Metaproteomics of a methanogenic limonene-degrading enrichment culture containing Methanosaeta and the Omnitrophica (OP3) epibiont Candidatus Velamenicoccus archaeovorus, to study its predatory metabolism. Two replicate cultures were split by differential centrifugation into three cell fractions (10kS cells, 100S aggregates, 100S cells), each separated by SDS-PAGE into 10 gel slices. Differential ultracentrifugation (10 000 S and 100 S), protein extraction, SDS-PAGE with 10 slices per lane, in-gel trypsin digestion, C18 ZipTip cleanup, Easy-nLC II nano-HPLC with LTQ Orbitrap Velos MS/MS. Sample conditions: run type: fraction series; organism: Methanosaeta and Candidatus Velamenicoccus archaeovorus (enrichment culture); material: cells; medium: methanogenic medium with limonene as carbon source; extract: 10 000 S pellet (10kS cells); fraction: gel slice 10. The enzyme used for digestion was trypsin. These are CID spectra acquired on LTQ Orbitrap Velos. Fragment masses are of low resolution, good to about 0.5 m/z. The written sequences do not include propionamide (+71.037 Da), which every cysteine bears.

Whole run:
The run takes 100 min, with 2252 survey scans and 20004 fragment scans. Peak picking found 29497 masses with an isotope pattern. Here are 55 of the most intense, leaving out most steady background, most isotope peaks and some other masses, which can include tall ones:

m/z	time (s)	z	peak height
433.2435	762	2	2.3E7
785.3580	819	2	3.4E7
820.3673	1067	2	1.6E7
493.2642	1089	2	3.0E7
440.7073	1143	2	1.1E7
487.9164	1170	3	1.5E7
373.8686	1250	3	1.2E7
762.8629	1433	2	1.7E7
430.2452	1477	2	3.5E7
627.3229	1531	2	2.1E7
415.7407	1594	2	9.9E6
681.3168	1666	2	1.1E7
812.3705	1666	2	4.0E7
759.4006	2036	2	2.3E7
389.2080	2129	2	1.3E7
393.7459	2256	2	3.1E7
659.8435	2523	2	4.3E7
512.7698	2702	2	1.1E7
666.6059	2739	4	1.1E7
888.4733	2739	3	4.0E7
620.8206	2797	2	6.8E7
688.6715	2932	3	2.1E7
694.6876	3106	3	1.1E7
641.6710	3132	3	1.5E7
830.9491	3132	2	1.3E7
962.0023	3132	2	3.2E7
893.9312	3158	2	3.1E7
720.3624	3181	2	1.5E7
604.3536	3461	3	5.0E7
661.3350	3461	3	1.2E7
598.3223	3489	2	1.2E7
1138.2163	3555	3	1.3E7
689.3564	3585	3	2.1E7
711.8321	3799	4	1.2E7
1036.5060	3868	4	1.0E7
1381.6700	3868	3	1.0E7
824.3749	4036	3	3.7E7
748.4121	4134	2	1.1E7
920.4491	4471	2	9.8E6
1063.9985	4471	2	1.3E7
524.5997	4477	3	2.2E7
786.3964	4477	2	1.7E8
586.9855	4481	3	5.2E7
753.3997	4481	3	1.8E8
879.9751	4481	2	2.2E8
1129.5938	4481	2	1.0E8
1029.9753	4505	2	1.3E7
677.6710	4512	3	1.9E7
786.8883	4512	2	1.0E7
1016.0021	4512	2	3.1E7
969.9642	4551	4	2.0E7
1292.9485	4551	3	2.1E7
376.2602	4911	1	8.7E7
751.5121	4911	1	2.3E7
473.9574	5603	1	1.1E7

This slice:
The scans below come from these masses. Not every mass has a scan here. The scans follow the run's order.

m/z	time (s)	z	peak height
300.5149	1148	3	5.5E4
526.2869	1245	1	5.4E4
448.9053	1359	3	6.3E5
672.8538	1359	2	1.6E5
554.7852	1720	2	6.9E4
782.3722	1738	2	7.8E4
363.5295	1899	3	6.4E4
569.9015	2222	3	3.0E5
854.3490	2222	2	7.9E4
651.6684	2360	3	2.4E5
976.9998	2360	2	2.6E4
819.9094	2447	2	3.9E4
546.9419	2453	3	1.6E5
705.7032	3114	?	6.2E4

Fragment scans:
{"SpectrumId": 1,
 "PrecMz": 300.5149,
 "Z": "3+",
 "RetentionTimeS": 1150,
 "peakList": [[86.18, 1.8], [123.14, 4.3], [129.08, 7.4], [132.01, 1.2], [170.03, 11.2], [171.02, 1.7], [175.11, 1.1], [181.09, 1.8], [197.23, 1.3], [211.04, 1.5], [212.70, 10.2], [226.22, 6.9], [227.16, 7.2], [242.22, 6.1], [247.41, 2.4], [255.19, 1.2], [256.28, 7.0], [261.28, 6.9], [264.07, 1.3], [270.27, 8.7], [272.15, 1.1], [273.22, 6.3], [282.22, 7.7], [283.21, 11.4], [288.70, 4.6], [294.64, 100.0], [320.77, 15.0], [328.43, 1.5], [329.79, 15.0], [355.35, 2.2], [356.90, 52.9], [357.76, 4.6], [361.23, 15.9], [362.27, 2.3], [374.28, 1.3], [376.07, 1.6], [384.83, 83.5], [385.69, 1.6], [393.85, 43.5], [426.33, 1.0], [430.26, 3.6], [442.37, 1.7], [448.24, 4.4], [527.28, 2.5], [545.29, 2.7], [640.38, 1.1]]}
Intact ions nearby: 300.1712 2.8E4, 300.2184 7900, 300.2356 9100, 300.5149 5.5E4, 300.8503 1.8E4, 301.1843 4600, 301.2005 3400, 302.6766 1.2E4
Ion assignments:
  242.22 b2
  261.28 b5-18^2
  270.27 b5^2
  273.22 y5^2
  294.64 parent-18^3
  320.77 y6-18^2
  329.79 y6^2
  355.35 b3
  361.23 y3
  362.27 y3 isotope
  384.83 y7-18^2
  393.85 y7^2
  430.26 y4-18
  448.24 y4
  527.28 y5-18
  545.29 y5
Ranked matches:
1) LKIPSGER	99%

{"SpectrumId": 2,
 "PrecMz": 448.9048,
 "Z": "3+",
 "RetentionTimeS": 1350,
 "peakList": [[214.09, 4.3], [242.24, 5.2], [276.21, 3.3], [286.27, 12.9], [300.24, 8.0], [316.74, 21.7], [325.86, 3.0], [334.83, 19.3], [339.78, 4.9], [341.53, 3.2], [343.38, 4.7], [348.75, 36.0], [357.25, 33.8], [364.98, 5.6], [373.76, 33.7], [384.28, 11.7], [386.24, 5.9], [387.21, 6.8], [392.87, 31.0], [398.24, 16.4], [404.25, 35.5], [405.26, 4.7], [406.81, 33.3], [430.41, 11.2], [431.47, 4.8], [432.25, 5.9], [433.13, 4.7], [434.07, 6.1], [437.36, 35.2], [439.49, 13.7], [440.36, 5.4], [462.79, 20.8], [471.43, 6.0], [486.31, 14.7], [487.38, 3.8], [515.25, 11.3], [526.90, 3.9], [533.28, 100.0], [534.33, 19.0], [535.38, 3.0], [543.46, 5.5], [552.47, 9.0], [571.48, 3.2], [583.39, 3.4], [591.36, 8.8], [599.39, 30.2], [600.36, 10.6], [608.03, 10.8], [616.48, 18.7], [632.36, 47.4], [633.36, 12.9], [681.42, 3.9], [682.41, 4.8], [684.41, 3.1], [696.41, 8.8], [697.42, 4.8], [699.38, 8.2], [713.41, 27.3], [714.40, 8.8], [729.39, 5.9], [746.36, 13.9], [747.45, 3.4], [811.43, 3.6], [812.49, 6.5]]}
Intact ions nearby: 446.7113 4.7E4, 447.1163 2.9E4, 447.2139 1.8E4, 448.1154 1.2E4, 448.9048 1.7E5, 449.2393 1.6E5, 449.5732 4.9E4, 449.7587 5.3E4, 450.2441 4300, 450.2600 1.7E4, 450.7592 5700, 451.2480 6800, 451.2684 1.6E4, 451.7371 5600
Ion assignments:
  242.24 b2
  276.21 y2
  300.24 b5^2
  316.74 y5^2
  357.25 b6^2
  373.76 y6^2
  386.24 y3-18
  387.21 y3-17
  404.25 y3
  405.26 y3 isotope
  406.81 b7^2
  430.41 y7^2
  471.43 b8^2
  486.31 b4
  487.38 b4 isotope
  515.25 y4-18
  533.28 y4
  534.33 y4 isotope
  552.47 y9^2
  599.39 b5
  600.36 b5 isotope
  616.48 y10^2
  632.36 y5
  633.36 y5 isotope
  696.41 b6-17
  697.42 b6-17 isotope
  713.41 b6
  714.40 b6 isotope
  729.39 y6-17
  746.36 y6
  747.45 y6 isotope
  812.49 b7
Ranked matches:
1) LKEDINVEQEK	99%

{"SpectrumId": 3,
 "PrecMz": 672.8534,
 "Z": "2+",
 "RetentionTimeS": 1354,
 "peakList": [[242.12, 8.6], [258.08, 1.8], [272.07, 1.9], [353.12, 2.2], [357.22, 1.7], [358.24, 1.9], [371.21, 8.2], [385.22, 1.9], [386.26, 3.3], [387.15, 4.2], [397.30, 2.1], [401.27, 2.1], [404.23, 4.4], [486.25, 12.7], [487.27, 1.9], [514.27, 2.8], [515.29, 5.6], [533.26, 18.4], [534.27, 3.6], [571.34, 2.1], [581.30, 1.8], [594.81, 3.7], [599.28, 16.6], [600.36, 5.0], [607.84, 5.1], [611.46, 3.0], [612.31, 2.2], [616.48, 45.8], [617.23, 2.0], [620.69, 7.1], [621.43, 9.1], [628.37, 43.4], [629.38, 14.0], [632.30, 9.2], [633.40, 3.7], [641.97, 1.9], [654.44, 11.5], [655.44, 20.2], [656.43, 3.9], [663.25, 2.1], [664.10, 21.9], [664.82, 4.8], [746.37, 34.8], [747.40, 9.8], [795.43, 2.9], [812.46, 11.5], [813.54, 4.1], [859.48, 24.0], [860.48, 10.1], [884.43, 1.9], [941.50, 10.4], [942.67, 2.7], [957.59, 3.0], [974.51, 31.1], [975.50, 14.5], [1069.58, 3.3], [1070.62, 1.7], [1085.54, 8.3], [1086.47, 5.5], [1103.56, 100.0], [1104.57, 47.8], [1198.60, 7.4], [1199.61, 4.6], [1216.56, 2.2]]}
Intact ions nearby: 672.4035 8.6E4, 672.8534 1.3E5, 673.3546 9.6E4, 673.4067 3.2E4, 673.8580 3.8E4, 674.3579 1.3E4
The same neutral mass as scan 2, in a different charge state and at about the same time. Shared peaks include that scan's b4, b5, b7, y3, y4, y5, y6 and y10^2.
Ion assignments:
  242.12 b2
  353.12 b3-18
  371.21 b3
  386.26 y3-18
  387.15 y3-17
  404.23 y3
  486.25 b4
  487.27 b4 isotope
  515.29 y4-18
  533.26 y4
  534.27 y4 isotope
  571.34 a5
  581.30 b5-18
  599.28 b5
  600.36 b5 isotope
  616.48 y10^2
  632.30 y5
  633.40 y5 isotope
  664.10 parent-18^2
  746.37 y6
  747.40 y6 isotope
  795.43 b7-17
  812.46 b7
  813.54 b7 isotope
  859.48 y7
  860.48 y7 isotope
  941.50 b8
  942.67 b8 isotope
  974.51 y8
  975.50 y8 isotope
  1069.58 b9
  1070.62 b9 isotope
  1085.54 y9-18
  1103.56 y9
  1104.57 y9 isotope
  1198.60 b10
  1199.61 b10 isotope
Ranked matches:
1) LKEDINVEQEK	99%

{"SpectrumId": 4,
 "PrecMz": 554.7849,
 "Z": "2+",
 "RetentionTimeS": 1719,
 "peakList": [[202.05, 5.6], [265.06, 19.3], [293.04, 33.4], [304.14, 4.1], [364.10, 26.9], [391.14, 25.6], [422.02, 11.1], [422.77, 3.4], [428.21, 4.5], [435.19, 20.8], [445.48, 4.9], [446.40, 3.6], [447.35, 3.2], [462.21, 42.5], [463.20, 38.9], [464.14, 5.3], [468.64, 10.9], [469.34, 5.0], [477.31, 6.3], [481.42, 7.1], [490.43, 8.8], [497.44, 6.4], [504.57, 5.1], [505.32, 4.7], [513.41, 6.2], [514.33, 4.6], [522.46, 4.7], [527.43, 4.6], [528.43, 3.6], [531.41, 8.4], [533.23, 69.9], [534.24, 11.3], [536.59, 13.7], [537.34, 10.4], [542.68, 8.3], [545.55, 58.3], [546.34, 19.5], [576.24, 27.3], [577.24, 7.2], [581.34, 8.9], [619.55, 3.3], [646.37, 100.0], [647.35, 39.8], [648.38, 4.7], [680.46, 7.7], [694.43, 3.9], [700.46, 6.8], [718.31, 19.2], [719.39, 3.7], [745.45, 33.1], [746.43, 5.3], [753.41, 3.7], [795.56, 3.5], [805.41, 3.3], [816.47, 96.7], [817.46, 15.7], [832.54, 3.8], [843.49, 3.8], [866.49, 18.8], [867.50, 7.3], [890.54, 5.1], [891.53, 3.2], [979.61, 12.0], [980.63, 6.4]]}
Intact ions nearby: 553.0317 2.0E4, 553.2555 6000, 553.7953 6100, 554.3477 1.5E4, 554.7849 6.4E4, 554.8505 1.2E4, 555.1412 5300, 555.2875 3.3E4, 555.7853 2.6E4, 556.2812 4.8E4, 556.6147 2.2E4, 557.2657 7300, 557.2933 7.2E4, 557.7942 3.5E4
Ion assignments:
  265.06 a2
  293.04 b2
  304.14 y2
  364.10 b3
  391.14 y3
  435.19 a4
  462.21 y4
  533.23 y5
  534.24 y5 isotope
  545.55 parent-18^2
  576.24 b5
  577.24 b5 isotope
  646.37 y6
  718.31 b7
  719.39 b7 isotope
  745.45 y7
  746.43 y7 isotope
  805.41 b8
  816.47 y8
  817.46 y8 isotope
Ranked matches:
1) YEAVLAASER	99%

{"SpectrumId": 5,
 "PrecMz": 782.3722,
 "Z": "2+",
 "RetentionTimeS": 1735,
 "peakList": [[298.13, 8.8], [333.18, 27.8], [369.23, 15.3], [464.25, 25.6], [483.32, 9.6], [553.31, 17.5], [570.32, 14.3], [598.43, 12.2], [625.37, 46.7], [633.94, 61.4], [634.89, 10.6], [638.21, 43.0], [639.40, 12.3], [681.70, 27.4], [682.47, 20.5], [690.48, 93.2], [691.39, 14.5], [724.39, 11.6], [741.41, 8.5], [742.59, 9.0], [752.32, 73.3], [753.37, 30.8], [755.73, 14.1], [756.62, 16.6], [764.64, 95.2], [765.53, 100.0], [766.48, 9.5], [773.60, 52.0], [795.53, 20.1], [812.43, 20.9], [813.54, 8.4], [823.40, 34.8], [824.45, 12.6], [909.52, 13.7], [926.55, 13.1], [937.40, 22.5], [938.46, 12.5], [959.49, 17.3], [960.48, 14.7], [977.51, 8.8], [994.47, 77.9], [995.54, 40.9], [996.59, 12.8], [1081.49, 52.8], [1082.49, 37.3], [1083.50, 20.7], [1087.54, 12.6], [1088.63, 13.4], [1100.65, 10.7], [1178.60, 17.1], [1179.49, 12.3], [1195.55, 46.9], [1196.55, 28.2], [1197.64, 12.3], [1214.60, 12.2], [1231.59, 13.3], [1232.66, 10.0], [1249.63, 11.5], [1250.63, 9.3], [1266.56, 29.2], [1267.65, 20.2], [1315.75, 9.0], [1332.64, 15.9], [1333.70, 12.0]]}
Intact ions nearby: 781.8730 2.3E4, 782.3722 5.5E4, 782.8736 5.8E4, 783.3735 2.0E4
Ion assignments:
  298.13 b3
  333.18 y3
  369.23 b4
  464.25 y4
  483.32 b5
  553.31 b6-17
  570.32 b6
  598.43 y11^2
  633.94 y12^2
  638.21 y5
  639.40 y5 isotope
  690.48 y13^2
  724.39 b8-17
  741.41 b8
  752.32 y6
  753.37 y6 isotope
  773.60 parent-18^2
  812.43 b9
  813.54 b9 isotope
  823.40 y7
  824.45 y7 isotope
  909.52 b10-17
  926.55 b10
  937.40 y8
  938.46 y8 isotope
  994.47 y9
  995.54 y9 isotope
  1081.49 y10
  1082.49 y10 isotope
  1100.65 b11
  1195.55 y11
  1196.55 y11 isotope
  1214.60 b12-17
  1231.59 b12
  1232.66 b12 isotope
  1266.56 y12
  1267.65 y12 isotope
  1332.64 b13
  1333.70 b13 isotope
Ranked matches:
1) ALIANSGNANCMTGR	99%

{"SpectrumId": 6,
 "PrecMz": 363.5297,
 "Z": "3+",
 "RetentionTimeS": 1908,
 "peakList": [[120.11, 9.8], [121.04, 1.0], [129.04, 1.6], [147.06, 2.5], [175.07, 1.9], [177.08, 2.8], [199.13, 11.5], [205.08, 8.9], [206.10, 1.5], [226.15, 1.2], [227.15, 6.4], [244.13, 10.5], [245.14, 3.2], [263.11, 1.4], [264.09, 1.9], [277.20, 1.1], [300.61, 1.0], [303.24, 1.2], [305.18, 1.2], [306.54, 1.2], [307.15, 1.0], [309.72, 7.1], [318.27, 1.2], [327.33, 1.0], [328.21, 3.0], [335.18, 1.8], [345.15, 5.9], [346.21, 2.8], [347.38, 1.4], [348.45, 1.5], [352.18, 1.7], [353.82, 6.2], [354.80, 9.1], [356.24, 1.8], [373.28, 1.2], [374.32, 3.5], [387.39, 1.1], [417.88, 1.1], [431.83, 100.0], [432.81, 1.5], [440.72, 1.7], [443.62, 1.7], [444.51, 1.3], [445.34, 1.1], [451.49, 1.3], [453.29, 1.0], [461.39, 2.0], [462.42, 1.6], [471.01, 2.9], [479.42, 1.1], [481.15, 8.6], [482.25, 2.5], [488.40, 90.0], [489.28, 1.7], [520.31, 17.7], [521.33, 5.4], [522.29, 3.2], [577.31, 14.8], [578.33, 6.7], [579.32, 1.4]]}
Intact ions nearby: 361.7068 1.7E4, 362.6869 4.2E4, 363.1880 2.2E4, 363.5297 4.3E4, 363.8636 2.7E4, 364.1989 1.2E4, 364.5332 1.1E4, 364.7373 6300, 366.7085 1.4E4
Ion assignments:
  147.06 y1
  199.13 a2
  227.15 b2
  309.72 y4^2
  374.32 y5^2
  431.83 y6^2
  488.40 y7^2
Ranked matches:
1) ILDEERWK	99%

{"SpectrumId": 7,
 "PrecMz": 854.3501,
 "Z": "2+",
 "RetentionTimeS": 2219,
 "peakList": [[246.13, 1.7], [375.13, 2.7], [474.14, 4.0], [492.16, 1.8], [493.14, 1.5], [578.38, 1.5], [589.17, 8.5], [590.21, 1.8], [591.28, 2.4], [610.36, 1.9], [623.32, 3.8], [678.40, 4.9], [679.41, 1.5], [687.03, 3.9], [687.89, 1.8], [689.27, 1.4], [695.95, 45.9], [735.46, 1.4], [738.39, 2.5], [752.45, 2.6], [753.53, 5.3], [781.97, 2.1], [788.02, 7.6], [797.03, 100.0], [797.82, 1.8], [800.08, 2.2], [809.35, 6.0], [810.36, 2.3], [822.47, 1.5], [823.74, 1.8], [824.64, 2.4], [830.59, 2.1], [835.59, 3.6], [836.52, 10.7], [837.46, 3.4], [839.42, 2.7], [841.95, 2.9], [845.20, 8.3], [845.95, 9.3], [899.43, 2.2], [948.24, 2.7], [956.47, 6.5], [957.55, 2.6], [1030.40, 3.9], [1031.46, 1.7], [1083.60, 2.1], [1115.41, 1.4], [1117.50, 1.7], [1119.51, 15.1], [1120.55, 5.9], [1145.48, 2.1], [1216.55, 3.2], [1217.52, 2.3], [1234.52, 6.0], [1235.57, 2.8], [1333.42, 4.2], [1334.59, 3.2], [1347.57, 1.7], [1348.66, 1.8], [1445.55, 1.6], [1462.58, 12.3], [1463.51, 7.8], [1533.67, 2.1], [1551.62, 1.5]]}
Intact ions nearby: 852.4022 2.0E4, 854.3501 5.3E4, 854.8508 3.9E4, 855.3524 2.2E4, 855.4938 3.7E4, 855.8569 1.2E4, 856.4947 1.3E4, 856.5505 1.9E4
Ion assignments:
  246.13 y2
  375.13 y3
  474.14 b4
  589.17 b5
  590.21 b5 isotope
  591.28 y5
  678.40 y6
  679.41 y6 isotope
  695.95 y11^2
  753.53 y12^2
  797.03 y13^2
  809.35 y7
  810.36 y7 isotope
  845.20 parent-18^2
  899.43 b7
  956.47 y8
  957.55 y8 isotope
  1030.40 b8
  1031.46 b8 isotope
  1117.50 b9
  1119.51 y9
  1120.55 y9 isotope
  1216.55 y10-18
  1234.52 y10
  1235.57 y10 isotope
  1333.42 b11
  1334.59 b11 isotope
  1445.55 b12-17
  1462.58 b12
  1463.51 b12 isotope
  1533.67 b13
Ranked matches:
1) DSDRDYFMSSEEAR	99%

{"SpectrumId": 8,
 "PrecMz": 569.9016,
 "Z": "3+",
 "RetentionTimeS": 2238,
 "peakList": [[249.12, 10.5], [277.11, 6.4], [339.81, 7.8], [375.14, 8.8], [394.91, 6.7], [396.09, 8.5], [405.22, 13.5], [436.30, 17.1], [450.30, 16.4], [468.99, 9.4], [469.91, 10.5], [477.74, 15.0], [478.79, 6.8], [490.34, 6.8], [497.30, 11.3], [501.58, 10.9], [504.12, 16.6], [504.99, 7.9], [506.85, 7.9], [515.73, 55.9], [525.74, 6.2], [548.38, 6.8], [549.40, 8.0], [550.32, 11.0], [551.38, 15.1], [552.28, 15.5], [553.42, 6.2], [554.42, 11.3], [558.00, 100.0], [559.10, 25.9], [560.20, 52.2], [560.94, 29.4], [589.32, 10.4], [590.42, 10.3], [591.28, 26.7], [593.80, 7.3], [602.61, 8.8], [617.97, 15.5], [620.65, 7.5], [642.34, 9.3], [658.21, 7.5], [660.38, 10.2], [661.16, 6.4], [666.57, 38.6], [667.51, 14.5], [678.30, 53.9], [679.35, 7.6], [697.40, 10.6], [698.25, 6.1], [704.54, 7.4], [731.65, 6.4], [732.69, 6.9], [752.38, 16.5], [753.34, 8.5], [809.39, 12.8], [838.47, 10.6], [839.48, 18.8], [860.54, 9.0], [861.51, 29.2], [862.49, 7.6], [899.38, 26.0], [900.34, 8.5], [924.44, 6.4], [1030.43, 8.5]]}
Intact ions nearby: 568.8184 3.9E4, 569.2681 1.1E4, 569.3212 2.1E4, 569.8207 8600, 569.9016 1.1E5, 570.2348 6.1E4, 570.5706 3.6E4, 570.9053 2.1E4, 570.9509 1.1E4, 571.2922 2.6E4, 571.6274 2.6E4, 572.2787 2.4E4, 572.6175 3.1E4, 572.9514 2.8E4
The same neutral mass as scan 7, in a different charge state and at about the same time. Recurring here: that scan's b5, b7, b8, y3, y5, y6 and y7.
Ion assignments:
  339.81 y6^2
  375.14 y3
  405.22 y7^2
  450.30 b7^2
  469.91 y8-18^2
  504.12 y4
  506.85 b8-18^2
  515.73 b8^2
  550.32 b9-18^2
  560.20 y9^2
  589.32 b5
  591.28 y5
  593.80 b10-18^2
  602.61 b10^2
  617.97 y10^2
  678.30 y6
  679.35 y6 isotope
  752.38 b6
  809.39 y7
  899.38 b7
  900.34 b7 isotope
  1030.43 b8
Ranked matches:
1) DSDRDYFMSSEEAR	99%

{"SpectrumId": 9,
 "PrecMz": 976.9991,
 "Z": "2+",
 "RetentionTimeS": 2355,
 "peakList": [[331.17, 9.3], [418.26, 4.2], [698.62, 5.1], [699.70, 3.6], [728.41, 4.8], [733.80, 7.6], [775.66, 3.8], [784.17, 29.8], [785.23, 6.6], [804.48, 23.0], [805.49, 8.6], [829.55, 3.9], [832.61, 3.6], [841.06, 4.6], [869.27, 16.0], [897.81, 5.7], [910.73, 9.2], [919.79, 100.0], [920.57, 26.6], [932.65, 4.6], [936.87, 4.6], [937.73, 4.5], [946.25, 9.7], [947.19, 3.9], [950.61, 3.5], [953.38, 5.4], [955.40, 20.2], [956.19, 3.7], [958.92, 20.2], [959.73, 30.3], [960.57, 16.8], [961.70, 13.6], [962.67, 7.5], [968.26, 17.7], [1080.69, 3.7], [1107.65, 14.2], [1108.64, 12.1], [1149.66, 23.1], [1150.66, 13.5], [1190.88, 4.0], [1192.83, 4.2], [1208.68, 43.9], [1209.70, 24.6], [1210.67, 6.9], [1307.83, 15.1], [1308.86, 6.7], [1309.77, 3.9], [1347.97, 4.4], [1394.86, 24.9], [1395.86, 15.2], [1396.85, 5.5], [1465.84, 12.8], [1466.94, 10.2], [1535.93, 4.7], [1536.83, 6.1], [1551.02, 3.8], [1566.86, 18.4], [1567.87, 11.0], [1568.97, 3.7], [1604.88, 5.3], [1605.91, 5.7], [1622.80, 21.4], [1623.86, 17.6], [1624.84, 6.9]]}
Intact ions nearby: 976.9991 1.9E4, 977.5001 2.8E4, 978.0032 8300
Ion assignments:
  331.17 y3
  418.26 y4
  728.41 b8-17
  784.17 y15^2
  804.48 y8
  805.49 y8 isotope
  869.27 y17^2
  910.73 y18-18^2
  919.79 y18^2
  960.57 y9
  968.26 parent-18^2
  1107.65 y10
  1108.64 y10 isotope
  1149.66 b11
  1150.66 b11 isotope
  1208.68 y11
  1209.70 y11 isotope
  1307.83 y12
  1308.86 y12 isotope
  1394.86 y13
  1395.86 y13 isotope
  1465.84 y14
  1466.94 y14 isotope
  1535.93 b15
  1566.86 y15
  1567.87 y15 isotope
  1604.88 b16-18
  1605.91 b16-17
  1622.80 b16
  1623.86 b16 isotope
Ranked matches:
1) DTGITASVTFRPTSTSPSK	99%

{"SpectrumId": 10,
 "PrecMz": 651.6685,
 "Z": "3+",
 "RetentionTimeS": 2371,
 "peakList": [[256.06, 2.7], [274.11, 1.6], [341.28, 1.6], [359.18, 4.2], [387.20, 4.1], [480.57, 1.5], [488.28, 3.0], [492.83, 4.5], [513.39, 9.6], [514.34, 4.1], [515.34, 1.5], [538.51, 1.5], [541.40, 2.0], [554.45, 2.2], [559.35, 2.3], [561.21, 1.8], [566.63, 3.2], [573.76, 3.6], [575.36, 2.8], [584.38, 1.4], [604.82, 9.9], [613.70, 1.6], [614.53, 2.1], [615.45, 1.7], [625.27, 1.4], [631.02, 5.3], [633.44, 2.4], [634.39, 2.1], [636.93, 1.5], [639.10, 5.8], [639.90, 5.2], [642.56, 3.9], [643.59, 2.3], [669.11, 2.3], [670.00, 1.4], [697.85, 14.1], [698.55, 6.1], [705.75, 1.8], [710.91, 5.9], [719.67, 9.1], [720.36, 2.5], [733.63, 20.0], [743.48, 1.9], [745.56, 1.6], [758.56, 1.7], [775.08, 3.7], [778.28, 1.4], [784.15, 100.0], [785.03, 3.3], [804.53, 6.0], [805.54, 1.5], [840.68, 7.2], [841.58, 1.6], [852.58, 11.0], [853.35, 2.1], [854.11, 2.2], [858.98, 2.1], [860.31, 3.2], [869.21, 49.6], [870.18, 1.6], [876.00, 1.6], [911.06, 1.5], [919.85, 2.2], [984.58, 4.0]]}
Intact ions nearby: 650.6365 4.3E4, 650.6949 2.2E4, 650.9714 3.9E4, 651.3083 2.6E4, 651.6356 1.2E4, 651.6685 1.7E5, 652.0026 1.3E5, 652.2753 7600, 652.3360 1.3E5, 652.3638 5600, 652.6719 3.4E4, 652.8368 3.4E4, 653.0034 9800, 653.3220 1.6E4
Same neutral mass as scan 9, at another charge and at about the same time. Recurring here: scan 9's y8, y15^2 and y17^2.
Ion assignments:
  256.06 b3-18
  387.20 b4
  488.28 b5
  554.45 y10^2
  559.35 b6
  575.36 b11^2
  604.82 y11^2
  697.85 y13^2
  733.63 y14^2
  784.15 y15^2
  804.53 y8
  805.54 y8 isotope
  840.68 y16^2
  869.21 y17^2
Ranked matches:
1) DTGITASVTFRPTSTSPSK	99%

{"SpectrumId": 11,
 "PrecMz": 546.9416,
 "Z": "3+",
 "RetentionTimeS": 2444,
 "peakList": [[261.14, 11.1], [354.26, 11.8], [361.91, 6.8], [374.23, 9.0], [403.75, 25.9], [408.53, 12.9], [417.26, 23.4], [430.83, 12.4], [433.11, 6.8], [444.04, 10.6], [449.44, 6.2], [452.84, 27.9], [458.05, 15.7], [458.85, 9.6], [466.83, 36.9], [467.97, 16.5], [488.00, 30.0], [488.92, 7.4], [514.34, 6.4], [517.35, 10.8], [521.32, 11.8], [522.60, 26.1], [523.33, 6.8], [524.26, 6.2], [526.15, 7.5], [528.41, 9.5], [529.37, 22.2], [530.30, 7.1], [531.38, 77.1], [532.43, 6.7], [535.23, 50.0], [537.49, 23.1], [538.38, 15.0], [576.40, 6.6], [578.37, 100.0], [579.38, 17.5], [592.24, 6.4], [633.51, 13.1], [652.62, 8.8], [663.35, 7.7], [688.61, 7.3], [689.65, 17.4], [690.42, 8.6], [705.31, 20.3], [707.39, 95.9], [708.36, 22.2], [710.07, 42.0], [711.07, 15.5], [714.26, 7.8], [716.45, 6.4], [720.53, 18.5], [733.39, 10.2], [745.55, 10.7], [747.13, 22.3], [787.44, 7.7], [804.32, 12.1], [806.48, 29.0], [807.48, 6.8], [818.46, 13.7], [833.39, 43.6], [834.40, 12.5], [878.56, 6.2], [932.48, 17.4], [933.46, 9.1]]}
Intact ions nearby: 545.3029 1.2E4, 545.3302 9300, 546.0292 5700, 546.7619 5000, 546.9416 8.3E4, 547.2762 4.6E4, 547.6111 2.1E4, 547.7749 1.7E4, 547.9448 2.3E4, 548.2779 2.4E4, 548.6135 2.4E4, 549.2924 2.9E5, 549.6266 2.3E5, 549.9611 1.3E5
Ion assignments:
  261.14 y2
  354.26 y6^2
  374.23 y3
  403.75 y7^2
  417.26 b7^2
  466.83 b8^2
  521.32 y4
  531.38 b9^2
  576.40 b5
  578.37 y5
  579.38 y5 isotope
  633.51 b11^2
  705.31 b6
  707.39 y6
  708.36 y6 isotope
  720.53 y12^2
  747.13 b13^2
  806.48 y7
  807.48 y7 isotope
  833.39 b7
  834.40 b7 isotope
  932.48 b8
  933.46 b8 isotope
Ranked matches:
1) AKFNDEQVEGFINK	99%

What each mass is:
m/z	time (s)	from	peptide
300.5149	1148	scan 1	LKIPSGER
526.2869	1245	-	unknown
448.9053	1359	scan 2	LKEDINVEQEK
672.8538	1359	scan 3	LKEDINVEQEK
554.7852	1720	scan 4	YEAVLAASER
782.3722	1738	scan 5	ALIANSGNANCMTGR
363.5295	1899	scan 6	ILDEERWK
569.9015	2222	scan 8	DSDRDYFMSSEEAR
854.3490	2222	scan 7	DSDRDYFMSSEEAR
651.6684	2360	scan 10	DTGITASVTFRPTSTSPSK
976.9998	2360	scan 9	DTGITASVTFRPTSTSPSK
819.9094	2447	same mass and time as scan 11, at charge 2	AKFNDEQVEGFINK
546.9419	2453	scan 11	AKFNDEQVEGFINK
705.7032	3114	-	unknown